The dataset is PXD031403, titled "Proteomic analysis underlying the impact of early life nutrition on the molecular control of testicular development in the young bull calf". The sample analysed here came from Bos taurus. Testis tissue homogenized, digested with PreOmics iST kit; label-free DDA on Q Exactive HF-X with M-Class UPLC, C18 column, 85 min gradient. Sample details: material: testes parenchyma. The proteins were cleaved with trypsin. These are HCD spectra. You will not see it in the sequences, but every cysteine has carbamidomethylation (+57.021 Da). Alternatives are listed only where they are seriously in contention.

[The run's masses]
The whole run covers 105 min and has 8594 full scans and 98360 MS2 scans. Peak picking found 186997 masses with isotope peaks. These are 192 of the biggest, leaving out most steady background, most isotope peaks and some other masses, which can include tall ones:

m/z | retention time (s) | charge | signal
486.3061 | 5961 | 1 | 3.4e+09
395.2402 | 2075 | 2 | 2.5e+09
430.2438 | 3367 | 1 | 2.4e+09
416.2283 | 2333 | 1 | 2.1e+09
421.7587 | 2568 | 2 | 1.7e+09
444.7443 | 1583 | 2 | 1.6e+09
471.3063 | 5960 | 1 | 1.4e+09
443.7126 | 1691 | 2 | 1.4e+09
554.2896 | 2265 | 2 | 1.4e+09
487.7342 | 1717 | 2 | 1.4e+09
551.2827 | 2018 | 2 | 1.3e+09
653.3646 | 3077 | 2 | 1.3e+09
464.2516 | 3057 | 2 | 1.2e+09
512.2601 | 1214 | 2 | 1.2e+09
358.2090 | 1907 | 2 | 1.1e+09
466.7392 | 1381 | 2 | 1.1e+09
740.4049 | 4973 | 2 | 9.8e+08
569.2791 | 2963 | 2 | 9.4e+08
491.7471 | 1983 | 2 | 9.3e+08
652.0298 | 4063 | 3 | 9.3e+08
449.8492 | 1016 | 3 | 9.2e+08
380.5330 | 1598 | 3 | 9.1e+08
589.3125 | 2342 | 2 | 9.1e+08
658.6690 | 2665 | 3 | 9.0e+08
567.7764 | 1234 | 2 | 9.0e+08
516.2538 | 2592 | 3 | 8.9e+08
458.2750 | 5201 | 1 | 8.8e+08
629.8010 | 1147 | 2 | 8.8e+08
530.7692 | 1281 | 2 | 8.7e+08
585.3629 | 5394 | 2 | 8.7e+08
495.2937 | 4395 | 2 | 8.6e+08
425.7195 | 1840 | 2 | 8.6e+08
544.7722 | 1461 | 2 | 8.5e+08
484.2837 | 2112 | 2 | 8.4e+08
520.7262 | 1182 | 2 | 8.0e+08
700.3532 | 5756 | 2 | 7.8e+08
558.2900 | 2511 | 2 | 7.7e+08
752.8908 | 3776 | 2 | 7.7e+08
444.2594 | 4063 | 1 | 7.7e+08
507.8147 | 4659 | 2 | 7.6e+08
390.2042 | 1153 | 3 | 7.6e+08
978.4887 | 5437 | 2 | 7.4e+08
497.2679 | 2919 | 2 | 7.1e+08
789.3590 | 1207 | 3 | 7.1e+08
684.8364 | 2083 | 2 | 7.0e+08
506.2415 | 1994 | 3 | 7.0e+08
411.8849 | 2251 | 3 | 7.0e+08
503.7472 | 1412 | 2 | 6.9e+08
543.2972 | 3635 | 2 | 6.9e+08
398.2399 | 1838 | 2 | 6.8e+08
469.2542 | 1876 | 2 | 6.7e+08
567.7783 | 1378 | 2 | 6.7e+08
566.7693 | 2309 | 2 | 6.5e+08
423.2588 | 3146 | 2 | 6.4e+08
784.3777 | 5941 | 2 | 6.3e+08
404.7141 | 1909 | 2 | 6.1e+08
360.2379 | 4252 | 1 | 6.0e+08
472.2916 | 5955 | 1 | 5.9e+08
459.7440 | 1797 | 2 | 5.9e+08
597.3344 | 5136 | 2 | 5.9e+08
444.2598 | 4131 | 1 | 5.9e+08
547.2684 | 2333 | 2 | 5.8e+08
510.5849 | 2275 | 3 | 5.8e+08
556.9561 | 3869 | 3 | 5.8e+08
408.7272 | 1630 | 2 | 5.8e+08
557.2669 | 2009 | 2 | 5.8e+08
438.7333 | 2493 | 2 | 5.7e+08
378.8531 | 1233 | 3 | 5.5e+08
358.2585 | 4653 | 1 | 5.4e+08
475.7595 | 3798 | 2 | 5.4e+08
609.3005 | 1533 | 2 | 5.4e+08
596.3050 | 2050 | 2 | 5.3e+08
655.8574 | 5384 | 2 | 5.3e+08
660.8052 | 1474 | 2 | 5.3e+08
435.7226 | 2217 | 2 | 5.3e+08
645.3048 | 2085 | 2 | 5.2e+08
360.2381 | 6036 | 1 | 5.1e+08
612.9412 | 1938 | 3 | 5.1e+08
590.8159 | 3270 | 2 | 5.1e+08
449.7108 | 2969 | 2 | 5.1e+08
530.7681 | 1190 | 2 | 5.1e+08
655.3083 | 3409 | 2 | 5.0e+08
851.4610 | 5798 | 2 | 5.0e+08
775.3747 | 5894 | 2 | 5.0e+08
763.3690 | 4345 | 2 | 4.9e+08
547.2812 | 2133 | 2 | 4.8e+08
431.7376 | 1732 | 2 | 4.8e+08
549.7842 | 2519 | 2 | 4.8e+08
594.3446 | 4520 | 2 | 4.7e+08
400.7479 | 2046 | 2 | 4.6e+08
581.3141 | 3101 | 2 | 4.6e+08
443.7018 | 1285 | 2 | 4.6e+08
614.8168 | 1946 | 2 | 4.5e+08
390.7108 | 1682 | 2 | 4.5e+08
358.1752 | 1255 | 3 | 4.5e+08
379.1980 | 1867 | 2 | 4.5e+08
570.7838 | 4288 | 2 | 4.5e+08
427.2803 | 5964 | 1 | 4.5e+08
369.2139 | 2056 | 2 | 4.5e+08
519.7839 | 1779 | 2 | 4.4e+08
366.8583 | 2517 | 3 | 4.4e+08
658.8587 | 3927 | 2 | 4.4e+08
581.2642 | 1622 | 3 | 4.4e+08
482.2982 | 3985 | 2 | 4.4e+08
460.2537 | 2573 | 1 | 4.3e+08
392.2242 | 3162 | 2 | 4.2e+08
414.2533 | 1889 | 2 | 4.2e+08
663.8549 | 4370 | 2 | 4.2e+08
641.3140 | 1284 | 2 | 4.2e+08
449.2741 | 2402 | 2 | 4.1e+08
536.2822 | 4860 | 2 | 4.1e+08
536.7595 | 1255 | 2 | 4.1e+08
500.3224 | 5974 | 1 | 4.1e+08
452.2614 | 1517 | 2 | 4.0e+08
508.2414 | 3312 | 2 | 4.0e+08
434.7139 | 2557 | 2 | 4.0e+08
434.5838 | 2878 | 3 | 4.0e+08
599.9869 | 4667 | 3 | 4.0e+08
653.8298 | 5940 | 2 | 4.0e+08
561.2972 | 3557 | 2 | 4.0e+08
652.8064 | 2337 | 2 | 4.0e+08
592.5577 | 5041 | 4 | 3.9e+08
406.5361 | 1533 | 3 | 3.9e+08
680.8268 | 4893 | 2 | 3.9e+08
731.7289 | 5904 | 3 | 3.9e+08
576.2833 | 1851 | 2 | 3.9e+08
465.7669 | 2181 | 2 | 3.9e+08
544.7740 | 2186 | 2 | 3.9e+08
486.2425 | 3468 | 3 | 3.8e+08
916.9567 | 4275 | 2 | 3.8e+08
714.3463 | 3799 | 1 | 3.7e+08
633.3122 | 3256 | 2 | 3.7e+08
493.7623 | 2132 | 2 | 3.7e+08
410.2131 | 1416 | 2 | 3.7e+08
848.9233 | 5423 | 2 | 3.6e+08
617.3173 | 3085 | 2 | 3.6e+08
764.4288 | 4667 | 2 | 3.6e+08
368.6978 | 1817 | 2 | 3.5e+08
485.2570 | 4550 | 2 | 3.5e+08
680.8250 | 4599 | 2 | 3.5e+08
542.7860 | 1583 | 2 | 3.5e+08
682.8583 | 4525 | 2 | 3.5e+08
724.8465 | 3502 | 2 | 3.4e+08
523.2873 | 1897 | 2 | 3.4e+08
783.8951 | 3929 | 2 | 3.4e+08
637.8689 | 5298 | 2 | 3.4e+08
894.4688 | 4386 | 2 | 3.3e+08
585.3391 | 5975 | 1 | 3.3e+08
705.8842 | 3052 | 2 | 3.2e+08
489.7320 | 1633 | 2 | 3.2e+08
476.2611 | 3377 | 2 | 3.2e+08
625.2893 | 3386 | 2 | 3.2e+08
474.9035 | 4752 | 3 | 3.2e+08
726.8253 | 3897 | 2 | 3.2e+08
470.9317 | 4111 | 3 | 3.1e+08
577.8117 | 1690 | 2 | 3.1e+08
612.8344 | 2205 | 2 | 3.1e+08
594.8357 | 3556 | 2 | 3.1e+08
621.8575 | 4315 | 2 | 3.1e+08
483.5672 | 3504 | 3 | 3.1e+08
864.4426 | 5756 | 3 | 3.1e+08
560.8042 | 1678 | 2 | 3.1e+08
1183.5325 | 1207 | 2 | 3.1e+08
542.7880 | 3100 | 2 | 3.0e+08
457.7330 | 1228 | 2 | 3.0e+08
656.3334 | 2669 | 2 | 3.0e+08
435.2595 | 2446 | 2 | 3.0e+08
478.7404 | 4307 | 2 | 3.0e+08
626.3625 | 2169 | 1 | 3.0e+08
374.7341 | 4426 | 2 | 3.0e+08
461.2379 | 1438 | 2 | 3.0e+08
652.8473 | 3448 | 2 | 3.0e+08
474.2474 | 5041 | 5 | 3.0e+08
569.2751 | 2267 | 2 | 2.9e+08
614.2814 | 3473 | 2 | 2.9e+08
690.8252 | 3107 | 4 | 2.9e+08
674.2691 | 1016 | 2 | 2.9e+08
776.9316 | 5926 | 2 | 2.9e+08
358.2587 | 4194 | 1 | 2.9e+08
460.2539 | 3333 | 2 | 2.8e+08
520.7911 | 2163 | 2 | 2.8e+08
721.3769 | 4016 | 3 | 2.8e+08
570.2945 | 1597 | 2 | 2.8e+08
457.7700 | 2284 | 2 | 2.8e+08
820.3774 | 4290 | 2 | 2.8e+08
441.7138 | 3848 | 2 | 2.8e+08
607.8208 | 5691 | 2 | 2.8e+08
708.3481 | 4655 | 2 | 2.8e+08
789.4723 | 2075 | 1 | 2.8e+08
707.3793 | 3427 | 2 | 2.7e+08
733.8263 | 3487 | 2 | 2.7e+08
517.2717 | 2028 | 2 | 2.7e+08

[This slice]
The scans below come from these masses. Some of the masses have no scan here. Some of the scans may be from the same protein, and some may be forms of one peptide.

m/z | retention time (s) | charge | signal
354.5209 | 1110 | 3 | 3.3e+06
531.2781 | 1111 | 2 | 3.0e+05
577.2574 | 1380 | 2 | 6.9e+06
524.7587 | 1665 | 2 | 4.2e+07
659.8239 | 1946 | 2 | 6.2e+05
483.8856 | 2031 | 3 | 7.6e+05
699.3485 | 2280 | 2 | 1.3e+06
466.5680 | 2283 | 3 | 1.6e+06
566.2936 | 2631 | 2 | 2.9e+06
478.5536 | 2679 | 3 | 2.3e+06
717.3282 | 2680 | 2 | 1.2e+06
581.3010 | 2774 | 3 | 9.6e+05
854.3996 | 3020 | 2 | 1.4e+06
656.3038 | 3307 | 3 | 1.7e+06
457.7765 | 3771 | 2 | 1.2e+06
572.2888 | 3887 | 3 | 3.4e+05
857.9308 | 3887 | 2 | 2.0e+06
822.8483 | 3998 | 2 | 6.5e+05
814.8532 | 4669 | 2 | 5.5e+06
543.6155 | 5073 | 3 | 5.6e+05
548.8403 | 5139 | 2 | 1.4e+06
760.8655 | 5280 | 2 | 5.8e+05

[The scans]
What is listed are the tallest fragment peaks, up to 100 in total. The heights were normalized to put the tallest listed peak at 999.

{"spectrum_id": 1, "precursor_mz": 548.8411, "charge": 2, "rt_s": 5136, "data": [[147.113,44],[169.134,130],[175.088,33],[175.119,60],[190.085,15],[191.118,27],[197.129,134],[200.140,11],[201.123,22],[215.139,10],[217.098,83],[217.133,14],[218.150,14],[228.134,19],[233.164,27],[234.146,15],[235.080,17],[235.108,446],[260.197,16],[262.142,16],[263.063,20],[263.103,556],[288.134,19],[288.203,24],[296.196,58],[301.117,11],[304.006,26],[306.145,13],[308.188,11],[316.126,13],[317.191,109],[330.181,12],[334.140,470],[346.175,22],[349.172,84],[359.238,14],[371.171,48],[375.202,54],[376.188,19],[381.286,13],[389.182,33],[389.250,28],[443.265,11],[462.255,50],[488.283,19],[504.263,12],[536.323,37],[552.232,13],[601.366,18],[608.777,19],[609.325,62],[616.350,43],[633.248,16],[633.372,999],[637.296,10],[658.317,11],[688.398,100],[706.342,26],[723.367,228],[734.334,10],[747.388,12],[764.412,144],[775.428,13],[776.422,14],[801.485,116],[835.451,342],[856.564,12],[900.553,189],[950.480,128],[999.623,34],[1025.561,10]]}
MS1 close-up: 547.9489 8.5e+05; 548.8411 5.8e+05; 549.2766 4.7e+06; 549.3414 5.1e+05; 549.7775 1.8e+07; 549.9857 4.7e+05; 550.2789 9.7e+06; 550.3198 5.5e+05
Candidate: PVVLSLEALR
Est. probability: 99%
Next best: none
Assignments:
- 175.119: y1+ +R
- 288.203: y2+ +L
- 359.238: y3+ +A
- 488.283: y4+ +E
- 601.366: y5+ +L
- 688.398: y6+ +S
- 801.485: y7+ +L
- 900.553: y8+ +V
- 999.623: y9+ +V
- 197.129: b2+ +PV
- 296.196: b3+ +V
- 169.134: a2+

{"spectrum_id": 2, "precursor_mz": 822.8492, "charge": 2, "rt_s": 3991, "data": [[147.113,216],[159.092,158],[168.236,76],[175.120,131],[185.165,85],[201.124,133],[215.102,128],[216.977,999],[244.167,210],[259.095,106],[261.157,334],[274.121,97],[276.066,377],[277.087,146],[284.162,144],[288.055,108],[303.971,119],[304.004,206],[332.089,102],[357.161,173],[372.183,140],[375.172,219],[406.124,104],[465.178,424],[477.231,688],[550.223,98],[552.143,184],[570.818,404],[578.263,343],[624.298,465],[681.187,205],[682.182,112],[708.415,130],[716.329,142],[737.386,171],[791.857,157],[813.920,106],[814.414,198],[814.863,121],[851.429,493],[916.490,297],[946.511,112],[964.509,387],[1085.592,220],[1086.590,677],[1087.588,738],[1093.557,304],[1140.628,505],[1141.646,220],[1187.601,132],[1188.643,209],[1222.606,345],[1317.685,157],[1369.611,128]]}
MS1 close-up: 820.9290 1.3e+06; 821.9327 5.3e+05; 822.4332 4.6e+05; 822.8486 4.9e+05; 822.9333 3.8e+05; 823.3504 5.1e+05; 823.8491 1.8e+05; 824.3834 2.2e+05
Candidate: DCM[Oxidation]EEINLFSENK
Est. probability: 99%
Next best: none
Assignments:
- 147.113: y1+ +K
- 261.157: y2+ +N
- 477.231: y4+ +SE
- 624.298: y5+ +F
- 737.386: y6+ +L
- 851.429: y7+ +N
- 964.509: y8+ +I
- 1093.557: y9+ +E
- 1222.606: y10+ +E
- 276.066: b2+ +DC
- 552.143: b4+ +M[Oxidation]E
- 681.187: b5+ +E
- 372.183: y3-H2O+
- 946.511: y8-H2O+

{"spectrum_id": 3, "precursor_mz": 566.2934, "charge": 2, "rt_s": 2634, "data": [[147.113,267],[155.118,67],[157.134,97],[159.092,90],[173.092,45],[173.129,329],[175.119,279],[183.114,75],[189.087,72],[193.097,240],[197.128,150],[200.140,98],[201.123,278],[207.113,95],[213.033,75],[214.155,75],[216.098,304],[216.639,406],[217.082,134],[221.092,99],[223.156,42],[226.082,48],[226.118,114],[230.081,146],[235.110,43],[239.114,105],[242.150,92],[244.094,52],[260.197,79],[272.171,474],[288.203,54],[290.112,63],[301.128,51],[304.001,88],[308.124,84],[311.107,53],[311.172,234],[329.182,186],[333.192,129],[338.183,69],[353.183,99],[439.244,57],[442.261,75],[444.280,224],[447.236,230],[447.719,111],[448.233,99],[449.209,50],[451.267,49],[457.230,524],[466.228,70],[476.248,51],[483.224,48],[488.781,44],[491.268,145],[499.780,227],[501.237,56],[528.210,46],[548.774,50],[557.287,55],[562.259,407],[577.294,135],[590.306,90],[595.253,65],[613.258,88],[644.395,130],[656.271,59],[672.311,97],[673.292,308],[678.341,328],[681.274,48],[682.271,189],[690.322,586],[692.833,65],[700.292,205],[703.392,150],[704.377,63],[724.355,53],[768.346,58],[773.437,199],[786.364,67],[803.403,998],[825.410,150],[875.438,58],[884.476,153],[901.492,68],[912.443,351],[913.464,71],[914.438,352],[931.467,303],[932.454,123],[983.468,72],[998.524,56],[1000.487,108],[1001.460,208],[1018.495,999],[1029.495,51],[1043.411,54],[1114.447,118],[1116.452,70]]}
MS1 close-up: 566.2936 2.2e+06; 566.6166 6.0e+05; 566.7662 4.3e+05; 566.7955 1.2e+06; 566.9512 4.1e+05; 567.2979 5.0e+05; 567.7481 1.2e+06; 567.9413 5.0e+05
Candidate: ISQLQDNWK
Est. probability: 99%
Next best: none
Assignments:
- 147.113: y1+ +K
- 333.192: y2+ +W
- 447.236: y3+ +N
- 562.259: y4+ +D
- 690.322: y5+ +Q
- 803.403: y6+ +L
- 931.467: y7+ +Q
- 1018.495: y8+ +S
- 201.123: b2+ +IS
- 329.182: b3+ +Q
- 442.261: b4+ +L
- 672.311: y5-H2O+
- 673.292: y5-NH3+
- 914.438: y7-NH3+
- 457.230: y7-H2O++
- 1000.487: y8-H2O+
- 1001.460: y8-NH3+
- 501.237: y8-NH3++
- 183.114: b2-H2O+
- 311.172: b3-H2O+
- 173.129: a2+
- 557.287: parent-H2O++
- 214.155: internal QL-CO
- 216.098: internal SQ
- 242.150: internal QL
- 244.094: internal QD
- 301.128: internal NW
- 159.092: imm W
Further peaks fit a co-eluting peptide: GYSFTTTAER (2+, m/z 566.77): y1+ 175.119, b2+ 221.092, b3+ 308.124, y4+ 476.248, y5+ 577.294, y6+ 678.341, y7+ 825.410, y8+ 912.443

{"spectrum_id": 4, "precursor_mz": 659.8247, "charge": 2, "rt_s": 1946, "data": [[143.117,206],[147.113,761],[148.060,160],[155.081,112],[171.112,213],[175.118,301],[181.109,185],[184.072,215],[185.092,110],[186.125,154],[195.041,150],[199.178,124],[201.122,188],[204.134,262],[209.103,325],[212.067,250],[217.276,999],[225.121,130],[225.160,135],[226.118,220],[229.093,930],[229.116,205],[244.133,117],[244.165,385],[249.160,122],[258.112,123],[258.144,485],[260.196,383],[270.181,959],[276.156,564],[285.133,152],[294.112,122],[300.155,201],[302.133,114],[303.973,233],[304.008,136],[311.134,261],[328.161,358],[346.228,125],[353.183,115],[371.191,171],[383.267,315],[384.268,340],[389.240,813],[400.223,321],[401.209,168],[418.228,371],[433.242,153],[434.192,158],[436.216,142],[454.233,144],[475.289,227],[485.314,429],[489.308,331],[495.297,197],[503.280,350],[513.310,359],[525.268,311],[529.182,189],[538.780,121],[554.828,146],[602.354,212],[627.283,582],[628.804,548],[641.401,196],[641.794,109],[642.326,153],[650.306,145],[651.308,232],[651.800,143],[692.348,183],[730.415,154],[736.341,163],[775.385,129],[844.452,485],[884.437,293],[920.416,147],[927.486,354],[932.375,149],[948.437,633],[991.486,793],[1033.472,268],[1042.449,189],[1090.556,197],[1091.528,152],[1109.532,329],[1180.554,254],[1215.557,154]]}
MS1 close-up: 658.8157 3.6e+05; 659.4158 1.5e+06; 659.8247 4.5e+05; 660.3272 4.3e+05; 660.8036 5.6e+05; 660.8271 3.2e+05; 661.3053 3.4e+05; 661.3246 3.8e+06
Candidate: NNVM[Oxidation]NQVNELK
Est. probability: 99%
Next best: none
Assignments:
- 147.113: y1+ +K
- 260.196: y2+ +L
- 389.240: y3+ +E
- 503.280: y4+ +N
- 602.354: y5+ +V
- 730.415: y6+ +Q
- 844.452: y7+ +N
- 991.486: y8+ +M[Oxidation]
- 1090.556: y9+ +V
- 229.093: b2+ +NN
- 328.161: b3+ +V
- 927.486: y8-CH4SO+
- 212.067: b2-NH3+
- 311.134: b3-NH3+
- 651.308: parent-NH3++

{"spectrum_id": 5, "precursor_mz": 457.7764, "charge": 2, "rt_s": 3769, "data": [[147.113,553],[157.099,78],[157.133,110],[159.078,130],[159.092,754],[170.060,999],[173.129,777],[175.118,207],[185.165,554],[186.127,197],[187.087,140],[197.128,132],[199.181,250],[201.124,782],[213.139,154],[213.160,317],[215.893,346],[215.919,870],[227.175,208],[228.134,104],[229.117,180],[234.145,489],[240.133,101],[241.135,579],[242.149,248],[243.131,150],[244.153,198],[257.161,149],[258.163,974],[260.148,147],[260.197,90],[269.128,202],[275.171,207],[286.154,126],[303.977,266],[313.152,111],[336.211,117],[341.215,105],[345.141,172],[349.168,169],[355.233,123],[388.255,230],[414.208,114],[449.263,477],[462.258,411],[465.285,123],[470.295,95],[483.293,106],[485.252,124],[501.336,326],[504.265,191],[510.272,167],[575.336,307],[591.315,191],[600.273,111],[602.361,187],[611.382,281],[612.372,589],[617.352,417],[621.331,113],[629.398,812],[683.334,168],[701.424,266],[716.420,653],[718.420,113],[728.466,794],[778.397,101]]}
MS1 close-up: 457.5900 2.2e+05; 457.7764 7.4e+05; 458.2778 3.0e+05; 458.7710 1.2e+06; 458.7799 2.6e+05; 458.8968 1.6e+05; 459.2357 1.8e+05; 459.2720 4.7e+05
Candidate: WVQLLQK
Est. probability: 99%
Next best: none
Assignments:
- 147.113: y1+ +K
- 275.171: y2+ +Q
- 388.255: y3+ +L
- 501.336: y4+ +L
- 629.398: y5+ +Q
- 728.466: y6+ +V
- 286.154: b2+ +WV
- 414.208: b3+ +Q
- 257.161: y2-H2O+
- 612.372: y5-NH3+
- 510.272: b4-NH3+
- 258.163: a2+
- 449.263: parent-NH3++
- 341.215: internal VQL
- 355.233: internal QLL
- 483.293: internal QLLQ
- 159.092: imm W

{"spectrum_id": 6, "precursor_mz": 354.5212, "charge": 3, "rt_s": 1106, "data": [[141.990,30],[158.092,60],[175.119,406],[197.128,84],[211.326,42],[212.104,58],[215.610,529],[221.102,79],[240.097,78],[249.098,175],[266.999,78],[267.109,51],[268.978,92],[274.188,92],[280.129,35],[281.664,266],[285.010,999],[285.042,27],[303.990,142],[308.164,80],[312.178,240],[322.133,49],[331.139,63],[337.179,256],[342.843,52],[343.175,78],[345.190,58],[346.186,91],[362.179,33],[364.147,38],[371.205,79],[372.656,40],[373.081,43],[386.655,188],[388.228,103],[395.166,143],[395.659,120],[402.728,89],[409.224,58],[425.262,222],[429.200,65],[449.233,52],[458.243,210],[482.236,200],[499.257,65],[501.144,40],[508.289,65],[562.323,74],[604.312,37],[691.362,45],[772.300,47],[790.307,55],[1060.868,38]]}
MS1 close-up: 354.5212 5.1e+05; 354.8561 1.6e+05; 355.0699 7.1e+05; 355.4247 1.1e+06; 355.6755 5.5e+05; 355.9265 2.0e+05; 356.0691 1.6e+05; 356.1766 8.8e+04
Candidate: EQIEHLHR
Est. probability: 99%
Next best: none
Assignments:
- 175.119: y1+ +R
- 312.178: y2+ +H
- 425.262: y3+ +L
- 562.323: y4+ +H
- 281.664: y4++
- 691.362: y5+ +E
- 346.186: y5++
- 402.728: y6++ +I
- 158.092: y1-NH3+
- 337.179: y5-H2O++
- 458.243: y7-NH3++
- 240.097: b2-H2O+

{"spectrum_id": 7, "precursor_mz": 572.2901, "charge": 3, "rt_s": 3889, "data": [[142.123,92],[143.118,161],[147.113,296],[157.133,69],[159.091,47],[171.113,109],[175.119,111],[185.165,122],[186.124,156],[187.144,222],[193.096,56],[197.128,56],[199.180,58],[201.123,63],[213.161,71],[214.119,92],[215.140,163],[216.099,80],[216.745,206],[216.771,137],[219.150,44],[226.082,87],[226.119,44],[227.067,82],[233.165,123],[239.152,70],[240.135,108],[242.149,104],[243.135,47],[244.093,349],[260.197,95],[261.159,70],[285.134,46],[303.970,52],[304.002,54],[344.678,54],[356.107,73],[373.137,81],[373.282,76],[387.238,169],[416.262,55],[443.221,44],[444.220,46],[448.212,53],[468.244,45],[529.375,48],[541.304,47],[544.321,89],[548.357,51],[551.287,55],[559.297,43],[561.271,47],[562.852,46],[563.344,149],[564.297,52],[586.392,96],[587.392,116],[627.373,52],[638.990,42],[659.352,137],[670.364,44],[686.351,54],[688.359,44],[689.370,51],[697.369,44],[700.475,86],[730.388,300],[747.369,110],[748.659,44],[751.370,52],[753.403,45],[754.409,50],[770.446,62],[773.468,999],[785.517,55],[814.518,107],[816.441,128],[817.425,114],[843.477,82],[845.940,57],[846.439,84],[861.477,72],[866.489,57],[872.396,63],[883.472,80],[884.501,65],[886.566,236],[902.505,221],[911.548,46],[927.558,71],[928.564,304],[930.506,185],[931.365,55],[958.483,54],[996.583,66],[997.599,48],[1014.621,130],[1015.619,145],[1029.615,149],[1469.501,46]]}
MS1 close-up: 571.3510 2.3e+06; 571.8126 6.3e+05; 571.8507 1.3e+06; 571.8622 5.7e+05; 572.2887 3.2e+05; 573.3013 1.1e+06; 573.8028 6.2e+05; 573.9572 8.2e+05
Candidate: WTQVNQDIADQLQR
Est. probability: 90%
Next best: none
Assignments:
- 175.119: y1+ +R
- 416.262: y3+ +LQ
- 544.321: y4+ +Q
- 659.352: y5+ +D
- 730.388: y6+ +A
- 843.477: y7+ +I
- 958.483: y8+ +D
- 872.396: b7+
- 159.091: imm W

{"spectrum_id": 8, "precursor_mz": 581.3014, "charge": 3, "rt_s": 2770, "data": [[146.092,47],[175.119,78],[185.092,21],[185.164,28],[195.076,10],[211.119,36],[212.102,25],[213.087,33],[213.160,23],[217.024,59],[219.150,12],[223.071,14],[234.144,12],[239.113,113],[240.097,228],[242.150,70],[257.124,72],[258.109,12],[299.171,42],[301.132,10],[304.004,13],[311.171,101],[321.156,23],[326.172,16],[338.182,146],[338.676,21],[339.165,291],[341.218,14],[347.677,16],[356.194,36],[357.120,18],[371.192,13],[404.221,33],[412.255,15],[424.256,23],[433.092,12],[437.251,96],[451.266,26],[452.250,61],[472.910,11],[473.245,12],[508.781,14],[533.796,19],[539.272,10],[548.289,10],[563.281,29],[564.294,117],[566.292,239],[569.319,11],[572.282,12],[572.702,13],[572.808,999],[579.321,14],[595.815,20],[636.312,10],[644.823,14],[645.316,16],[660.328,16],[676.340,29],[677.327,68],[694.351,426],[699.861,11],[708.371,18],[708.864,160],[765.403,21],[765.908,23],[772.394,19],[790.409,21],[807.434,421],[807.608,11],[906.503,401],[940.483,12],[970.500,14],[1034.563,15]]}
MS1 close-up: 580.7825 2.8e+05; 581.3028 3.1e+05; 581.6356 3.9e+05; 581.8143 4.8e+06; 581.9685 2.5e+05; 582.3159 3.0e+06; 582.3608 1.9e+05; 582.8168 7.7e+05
Candidate: DPLPELHEELHREK
Est. probability: 90%
Next best: none
Assignments:
- 569.319: y4+
- 940.483: y7+ +EEL
- 539.272: y8++ +H
- 595.815: y9++ +L
- 660.328: y10++ +E
- 708.864: y11++ +P
- 472.910: y11+++
- 765.403: y12++ +L
- 213.087: b2+ +DP
- 326.172: b3+ +L
- 699.861: y11-H2O++
- 195.076: b2-H2O+
- 185.092: a2+
- 473.245: y11+++ isotope
- 765.908: y12++ isotope

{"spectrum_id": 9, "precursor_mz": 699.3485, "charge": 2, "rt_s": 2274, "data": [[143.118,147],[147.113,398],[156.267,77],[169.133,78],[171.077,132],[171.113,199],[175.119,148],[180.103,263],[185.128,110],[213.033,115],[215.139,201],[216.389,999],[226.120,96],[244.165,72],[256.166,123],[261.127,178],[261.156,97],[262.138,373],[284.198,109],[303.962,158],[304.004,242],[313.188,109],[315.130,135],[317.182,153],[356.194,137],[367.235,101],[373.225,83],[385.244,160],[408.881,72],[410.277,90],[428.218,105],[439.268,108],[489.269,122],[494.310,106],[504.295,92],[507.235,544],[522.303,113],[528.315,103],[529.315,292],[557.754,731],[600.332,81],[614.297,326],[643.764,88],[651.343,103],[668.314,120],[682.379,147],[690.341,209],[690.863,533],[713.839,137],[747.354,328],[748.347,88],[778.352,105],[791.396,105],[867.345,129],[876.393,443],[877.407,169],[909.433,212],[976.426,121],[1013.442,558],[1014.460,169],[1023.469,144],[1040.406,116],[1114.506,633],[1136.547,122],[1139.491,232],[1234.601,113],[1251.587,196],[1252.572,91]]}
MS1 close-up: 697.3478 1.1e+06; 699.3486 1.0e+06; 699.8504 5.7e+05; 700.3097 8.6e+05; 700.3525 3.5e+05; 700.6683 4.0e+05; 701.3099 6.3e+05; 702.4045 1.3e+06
Candidate: GLITHEEENLDK
Est. probability: 99%
Next best: none
Assignments:
- 147.113: y1+ +K
- 262.138: y2+ +D
- 489.269: y4+ +NL
- 747.354: y6+ +EE
- 876.393: y7+ +E
- 1013.442: y8+ +H
- 507.235: y8++
- 1114.506: y9+ +T
- 557.754: y9++
- 614.297: y10++ +I
- 171.113: b2+ +GL
- 284.198: b3+ +I
- 385.244: b4+ +T
- 522.303: b5+ +H
- 651.343: b6+ +E
- 909.433: b8+ +EE
- 1023.469: b9+ +N
- 1136.547: b10+ +L
- 1251.587: b11+ +D
- 367.235: b4-H2O+
- 504.295: b5-H2O+
- 143.118: a2+
- 494.310: a5+
- 690.341: parent-H2O++
- 215.139: internal IT

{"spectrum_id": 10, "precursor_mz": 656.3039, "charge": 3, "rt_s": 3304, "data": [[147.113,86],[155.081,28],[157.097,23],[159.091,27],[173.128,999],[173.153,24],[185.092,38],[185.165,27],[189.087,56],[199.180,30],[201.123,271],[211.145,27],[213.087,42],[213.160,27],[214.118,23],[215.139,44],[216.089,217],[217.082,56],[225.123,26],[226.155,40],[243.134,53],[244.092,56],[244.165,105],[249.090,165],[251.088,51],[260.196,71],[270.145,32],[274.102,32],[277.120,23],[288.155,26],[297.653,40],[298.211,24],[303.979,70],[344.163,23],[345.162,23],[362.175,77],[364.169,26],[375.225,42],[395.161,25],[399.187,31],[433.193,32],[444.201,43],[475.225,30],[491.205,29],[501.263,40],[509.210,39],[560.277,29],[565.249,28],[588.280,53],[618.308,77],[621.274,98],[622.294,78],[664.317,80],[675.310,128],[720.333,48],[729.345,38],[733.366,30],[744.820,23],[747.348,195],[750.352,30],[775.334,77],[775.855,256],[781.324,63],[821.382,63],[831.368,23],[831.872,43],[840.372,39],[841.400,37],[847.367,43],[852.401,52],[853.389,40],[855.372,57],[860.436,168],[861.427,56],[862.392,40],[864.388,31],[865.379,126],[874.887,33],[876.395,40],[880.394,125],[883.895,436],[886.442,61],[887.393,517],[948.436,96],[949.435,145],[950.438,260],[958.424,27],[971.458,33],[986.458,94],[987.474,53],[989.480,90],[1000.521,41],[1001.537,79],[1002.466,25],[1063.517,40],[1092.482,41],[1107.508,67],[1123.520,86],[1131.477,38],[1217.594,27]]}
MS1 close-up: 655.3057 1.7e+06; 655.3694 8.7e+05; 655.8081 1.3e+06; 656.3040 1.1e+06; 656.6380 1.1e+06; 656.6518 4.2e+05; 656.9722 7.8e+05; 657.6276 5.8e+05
Candidate: SISEGPSWHVPDSPSCPK
Est. probability: 99%
Next best: none
Assignments:
- 147.113: y1+ +K
- 244.165: y2+ +P
- 588.280: y5+ +PSC
- 675.310: y6+ +S
- 887.393: y8+ +PD
- 444.201: y8++
- 986.458: y9+ +V
- 1123.520: y10+ +H
- 747.348: y13++ +PSW
- 775.855: y14++ +G
- 840.372: y15++ +E
- 883.895: y16++ +S
- 201.123: b2+ +SI
- 288.155: b3+ +S
- 226.155: y2-H2O+
- 831.368: y15-H2O++
- 831.872: y15-NH3++
- 874.887: y16-H2O++
- 270.145: b3-H2O+
- 399.187: b4-H2O+
- 173.128: a2+
- 155.081: internal GP
- 157.097: internal PS-CO
- 185.092: internal PS
- 189.087: internal SE-CO
- 213.087: internal PD
- 217.082: internal SE
- 274.102: internal SEG
- 159.091: imm W
Further peaks fit a co-eluting peptide: EHQNIQDLEIENEDLK (3+, m/z 656.32): y2+ 260.196, y3+ 375.225, b4+ 509.210, y5+ 618.308, b5+ 622.294, b6+ 750.352, y7+ 860.436, b7+ 865.379, y8+ 989.480, b9+ 1107.508, y10+ 1217.594

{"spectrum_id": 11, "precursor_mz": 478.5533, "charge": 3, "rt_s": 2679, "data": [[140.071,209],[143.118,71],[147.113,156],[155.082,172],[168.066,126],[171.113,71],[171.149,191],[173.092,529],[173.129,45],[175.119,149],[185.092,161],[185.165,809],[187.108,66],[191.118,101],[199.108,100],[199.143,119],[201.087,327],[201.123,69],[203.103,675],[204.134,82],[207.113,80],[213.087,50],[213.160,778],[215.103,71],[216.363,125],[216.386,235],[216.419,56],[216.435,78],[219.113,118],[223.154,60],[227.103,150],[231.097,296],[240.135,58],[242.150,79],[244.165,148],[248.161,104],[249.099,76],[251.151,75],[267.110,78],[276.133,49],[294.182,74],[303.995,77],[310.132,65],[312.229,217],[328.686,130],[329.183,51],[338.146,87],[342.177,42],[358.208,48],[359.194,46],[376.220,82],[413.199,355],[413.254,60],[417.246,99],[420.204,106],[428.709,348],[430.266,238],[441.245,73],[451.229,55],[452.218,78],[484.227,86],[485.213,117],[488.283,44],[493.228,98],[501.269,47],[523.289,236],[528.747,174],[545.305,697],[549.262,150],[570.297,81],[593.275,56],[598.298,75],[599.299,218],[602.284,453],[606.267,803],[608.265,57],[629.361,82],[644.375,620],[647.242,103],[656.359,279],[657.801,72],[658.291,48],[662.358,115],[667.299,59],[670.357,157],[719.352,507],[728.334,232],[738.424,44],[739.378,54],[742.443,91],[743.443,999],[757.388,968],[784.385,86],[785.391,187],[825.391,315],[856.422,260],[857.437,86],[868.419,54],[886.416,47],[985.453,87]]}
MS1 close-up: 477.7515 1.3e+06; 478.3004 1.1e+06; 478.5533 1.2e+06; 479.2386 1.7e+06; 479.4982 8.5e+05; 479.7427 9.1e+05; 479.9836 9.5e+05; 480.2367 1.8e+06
Candidate: TEFAEHLGEMNR
Est. probability: 99%
Next best: none
Assignments:
- 175.119: y1+ +R
- 420.204: y3+ +MN
- 606.267: y5+ +GE
- 719.352: y6+ +L
- 428.709: y7++ +H
- 985.453: y8+ +E
- 493.228: y8++
- 528.747: y9++ +A
- 602.284: y10++ +F
- 231.097: b2+ +TE
- 484.227: y8-H2O++
- 593.275: y10-H2O++
- 657.801: y11-H2O++
- 658.291: y11-NH3++
- 213.087: b2-H2O+
- 203.103: a2+
- 338.146: internal AEH
- 451.229: internal AEHL
- 485.213: internal FAEH
Further peaks fit a co-eluting peptide: LVVVGAGGVGK (2+, m/z 478.30): y1+ 147.113, y2+ 204.134, b2+ 213.160, b3+ 312.229, y5+ 417.246, y6+ 488.283, y7+ 545.305, y8+ 644.375, y9+ 743.443

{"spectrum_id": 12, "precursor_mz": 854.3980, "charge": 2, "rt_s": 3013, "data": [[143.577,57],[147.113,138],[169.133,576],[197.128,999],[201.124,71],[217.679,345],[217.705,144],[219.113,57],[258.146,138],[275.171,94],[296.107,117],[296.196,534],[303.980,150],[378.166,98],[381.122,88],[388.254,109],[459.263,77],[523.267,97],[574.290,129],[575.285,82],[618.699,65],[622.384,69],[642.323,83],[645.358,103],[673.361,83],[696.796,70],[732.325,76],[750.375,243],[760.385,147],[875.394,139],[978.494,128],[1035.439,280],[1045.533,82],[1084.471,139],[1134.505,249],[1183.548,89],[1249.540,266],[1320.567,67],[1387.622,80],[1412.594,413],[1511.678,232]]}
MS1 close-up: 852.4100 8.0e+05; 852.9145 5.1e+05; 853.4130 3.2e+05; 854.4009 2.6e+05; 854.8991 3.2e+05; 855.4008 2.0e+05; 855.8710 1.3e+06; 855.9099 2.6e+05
Candidate: PVVYDVCDDQEIQK
Est. probability: 99%
Next best: none
Assignments:
- 147.113: y1+ +K
- 275.171: y2+ +Q
- 388.254: y3+ +I
- 645.358: y5+ +QE
- 760.385: y6+ +D
- 875.394: y7+ +D
- 1035.439: y8+ +C
- 1134.505: y9+ +V
- 1249.540: y10+ +D
- 1412.594: y11+ +Y
- 1511.678: y12+ +V
- 197.128: b2+ +PV
- 296.196: b3+ +V
- 459.263: b4+ +Y
- 574.290: b5+ +D
- 673.361: b6+ +V
- 1320.567: b11+
- 258.146: y2-NH3+
- 169.133: a2+
- 378.166: internal VYD

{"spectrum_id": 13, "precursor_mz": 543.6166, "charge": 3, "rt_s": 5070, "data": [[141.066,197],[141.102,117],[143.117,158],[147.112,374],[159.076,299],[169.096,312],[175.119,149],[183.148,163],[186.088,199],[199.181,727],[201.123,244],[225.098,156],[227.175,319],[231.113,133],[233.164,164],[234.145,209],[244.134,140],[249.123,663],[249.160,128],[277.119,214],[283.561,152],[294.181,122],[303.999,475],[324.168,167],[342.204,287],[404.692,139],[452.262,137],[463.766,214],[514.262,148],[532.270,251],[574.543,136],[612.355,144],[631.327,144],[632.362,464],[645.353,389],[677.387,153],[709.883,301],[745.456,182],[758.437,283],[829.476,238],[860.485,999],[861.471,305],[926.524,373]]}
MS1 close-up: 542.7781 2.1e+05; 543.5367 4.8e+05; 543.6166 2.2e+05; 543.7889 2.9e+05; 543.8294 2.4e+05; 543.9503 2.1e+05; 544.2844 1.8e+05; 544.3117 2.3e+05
Candidate: ANMADSLPALLEQQK
Est. probability: 99%
Next best: none
Assignments:
- 147.112: y1+ +K
- 532.270: y4+ +EQQ
- 645.353: y5+ +L
- 758.437: y6+ +L
- 829.476: y7+ +A
- 926.524: y8+ +P
- 463.766: y8++
- 186.088: b2+ +AN
- 514.262: y4-H2O+

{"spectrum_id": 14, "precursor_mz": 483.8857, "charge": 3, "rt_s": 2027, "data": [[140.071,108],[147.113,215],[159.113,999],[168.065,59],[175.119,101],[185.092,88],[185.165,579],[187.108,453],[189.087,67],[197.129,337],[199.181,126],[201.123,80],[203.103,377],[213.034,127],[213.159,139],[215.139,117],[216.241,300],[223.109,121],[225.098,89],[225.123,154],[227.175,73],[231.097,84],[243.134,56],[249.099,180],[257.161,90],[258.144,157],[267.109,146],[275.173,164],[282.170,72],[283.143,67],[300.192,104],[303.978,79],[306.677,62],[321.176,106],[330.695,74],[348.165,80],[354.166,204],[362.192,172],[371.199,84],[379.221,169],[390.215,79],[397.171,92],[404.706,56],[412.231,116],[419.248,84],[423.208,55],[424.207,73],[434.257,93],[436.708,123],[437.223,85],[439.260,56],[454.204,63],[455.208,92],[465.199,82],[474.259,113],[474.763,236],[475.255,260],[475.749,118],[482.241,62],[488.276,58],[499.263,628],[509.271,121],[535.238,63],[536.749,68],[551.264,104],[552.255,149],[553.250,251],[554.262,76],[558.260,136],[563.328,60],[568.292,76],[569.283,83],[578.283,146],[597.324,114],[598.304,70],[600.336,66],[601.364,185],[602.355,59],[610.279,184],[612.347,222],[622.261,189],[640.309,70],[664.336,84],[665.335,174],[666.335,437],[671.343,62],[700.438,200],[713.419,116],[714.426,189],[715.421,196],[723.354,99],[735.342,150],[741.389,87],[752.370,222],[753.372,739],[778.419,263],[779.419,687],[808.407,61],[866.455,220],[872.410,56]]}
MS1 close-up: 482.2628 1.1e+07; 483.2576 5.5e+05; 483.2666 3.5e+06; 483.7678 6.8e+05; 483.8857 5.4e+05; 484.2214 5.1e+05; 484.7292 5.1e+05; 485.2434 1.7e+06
Relative to scan 11, this peptide measures about 16.00 Da heavier. Recurring here: that scan's b2+ and y1+. Moved by the same mass, divided by the ion's charge: scan 11's y5+ to 622.261, y6+ to 735.342, y7++ to 436.708, y9++ to 536.749, y10++ to 610.279.
Candidate: TEFAEHLGEM[Oxidation]NR
Est. probability: 90%
Next best: none
Assignments:
- 175.119: y1+ +R
- 622.261: y5+
- 735.342: y6+ +L
- 872.410: y7+ +H
- 436.708: y7++
- 536.749: y9++ +AE
- 610.279: y10++ +F
- 231.097: b2+ +TE
- 558.260: y5-CH4SO+
- 671.343: y6-CH4SO+
- 808.407: y7-CH4SO+
- 404.706: y7-CH4SO++
- 578.283: y10-CH4SO++
- 203.103: a2+

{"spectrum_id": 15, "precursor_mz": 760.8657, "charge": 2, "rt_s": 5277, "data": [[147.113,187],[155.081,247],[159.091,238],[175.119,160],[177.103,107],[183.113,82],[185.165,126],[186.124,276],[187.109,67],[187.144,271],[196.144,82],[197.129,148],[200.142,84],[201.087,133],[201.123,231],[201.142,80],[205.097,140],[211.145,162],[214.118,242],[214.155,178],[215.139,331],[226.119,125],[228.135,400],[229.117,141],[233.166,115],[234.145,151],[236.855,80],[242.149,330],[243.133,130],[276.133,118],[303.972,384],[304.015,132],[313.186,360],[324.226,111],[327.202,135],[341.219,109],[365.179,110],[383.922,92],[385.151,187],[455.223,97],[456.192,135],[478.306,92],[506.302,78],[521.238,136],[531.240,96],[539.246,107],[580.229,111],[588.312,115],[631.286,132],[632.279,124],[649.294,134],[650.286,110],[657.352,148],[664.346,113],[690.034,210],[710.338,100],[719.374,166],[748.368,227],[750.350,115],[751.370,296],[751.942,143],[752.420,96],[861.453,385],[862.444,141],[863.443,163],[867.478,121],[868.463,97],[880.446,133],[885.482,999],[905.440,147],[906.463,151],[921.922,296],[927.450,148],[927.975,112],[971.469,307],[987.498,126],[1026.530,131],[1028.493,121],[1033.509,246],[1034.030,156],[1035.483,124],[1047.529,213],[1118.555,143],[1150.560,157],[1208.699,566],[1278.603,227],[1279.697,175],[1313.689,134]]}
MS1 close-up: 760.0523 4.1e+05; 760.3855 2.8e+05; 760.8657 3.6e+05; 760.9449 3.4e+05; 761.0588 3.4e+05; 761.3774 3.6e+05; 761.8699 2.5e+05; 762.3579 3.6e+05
Candidate: ELCAWLVQMENK
Est. probability: 99%
Next best: none
Assignments:
- 147.113: y1+ +K
- 521.238: y4+ +MEN
- 649.294: y5+ +Q
- 748.368: y6+ +V
- 861.453: y7+ +L
- 1047.529: y8+ +W
- 1118.555: y9+ +A
- 1278.603: y10+ +C
- 243.133: b2+ +EL
- 631.286: y5-H2O+
- 632.279: y5-NH3+
- 385.151: b3-H2O+
- 456.192: b4-H2O+
- 215.139: a2+
- 159.091: imm W

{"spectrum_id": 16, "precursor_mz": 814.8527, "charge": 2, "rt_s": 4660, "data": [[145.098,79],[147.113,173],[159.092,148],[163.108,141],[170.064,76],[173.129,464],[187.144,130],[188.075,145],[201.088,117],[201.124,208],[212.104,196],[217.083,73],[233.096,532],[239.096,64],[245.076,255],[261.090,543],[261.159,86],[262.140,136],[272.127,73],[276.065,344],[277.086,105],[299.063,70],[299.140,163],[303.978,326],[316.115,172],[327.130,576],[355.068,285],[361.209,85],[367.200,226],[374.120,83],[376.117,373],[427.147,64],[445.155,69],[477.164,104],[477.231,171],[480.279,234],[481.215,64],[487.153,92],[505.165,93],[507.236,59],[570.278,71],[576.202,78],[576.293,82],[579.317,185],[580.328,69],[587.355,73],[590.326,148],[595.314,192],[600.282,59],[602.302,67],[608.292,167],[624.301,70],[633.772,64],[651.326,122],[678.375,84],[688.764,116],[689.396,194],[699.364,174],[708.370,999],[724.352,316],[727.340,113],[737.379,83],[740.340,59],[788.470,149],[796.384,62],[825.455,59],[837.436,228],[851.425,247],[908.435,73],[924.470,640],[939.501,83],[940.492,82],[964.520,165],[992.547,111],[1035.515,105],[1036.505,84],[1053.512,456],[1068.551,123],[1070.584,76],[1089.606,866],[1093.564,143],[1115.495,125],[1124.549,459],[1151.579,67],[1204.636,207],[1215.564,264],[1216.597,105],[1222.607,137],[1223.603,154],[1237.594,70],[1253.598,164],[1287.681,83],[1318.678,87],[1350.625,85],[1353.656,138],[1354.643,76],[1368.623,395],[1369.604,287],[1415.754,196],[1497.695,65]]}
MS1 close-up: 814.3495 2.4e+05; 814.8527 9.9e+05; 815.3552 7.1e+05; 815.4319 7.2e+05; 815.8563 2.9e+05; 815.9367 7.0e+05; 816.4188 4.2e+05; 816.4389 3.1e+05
Against scan 2, the neutral mass is about 15.99 Da lighter. Shared peaks include scan 2's y2+, y4+, y5+, y6+, y7+, y8+, y9+ and y10+.
Candidate: DCMEEINLFSENK
Est. probability: 90%
Next best: none
Assignments:
- 147.113: y1+ +K
- 261.159: y2+ +N
- 477.231: y4+ +SE
- 624.301: y5+ +F
- 737.379: y6+ +L
- 851.425: y7+ +N
- 964.520: y8+ +I
- 1093.564: y9+ +E
- 1222.607: y10+ +E
- 1353.656: y11+ +M
- 276.065: b2+ +DC
- 1223.603: y10+ isotope
Further peaks fit a co-eluting peptide: TIPNDPGFVVTLSNR (2+, m/z 815.43): y5+ 590.326, y6+ 689.396, y7+ 788.470, y10+ 1089.606, y11+ 1204.636, y12+ 1318.678

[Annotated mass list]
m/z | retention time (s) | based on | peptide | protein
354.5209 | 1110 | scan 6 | EQIEHLHR | SYNE2
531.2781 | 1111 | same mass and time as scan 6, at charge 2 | EQIEHLHR | SYNE2
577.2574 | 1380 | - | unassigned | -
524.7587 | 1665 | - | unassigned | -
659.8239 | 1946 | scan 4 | NNVM[Oxidation]NQVNELK | SYNE2
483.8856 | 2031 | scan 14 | TEFAEHLGEM[Oxidation]NR | SYNE2
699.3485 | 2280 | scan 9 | GLITHEEENLDK | SYNE2
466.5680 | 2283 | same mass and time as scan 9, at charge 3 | GLITHEEENLDK | SYNE2
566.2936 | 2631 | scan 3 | ISQLQDNWK | SYNE2
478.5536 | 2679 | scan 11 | TEFAEHLGEMNR | SYNE2
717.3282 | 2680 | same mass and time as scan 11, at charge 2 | TEFAEHLGEMNR | SYNE2
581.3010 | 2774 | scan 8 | DPLPELHEELHREK | SYNE2
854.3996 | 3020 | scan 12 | PVVYDVCDDQEIQK | SYNE2
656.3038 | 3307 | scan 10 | SISEGPSWHVPDSPSCPK | SYNE2
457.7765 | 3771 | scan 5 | WVQLLQK | SYNE2
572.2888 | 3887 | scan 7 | WTQVNQDIADQLQR | SYNE2
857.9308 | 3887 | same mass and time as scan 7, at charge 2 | WTQVNQDIADQLQR | SYNE2
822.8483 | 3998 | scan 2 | DCM[Oxidation]EEINLFSENK | SYNE2
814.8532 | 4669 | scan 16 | DCMEEINLFSENK | SYNE2
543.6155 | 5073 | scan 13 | ANMADSLPALLEQQK | SYNE2
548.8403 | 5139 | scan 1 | PVVLSLEALR | SYNE2
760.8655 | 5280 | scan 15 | ELCAWLVQMENK | SYNE2

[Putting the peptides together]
- Scans 1, 2, 3, 4, 5, 6, 7, 8, 9, 10, 11, 12, 13, 14, 15 and 16: 14 peptides of Nesprin-2 (SYNE2, F1MF78). These scans cover residues 5143-5154, 5264-5274, 5310-5319, 5371-5384, 5516-5527, 5611-5617, 5624-5638, 5790-5798, 5841-5854, 5895-5902, 5934-5945, 5964-5976, 6054-6067 and 6478-6495 of its 6920 residues.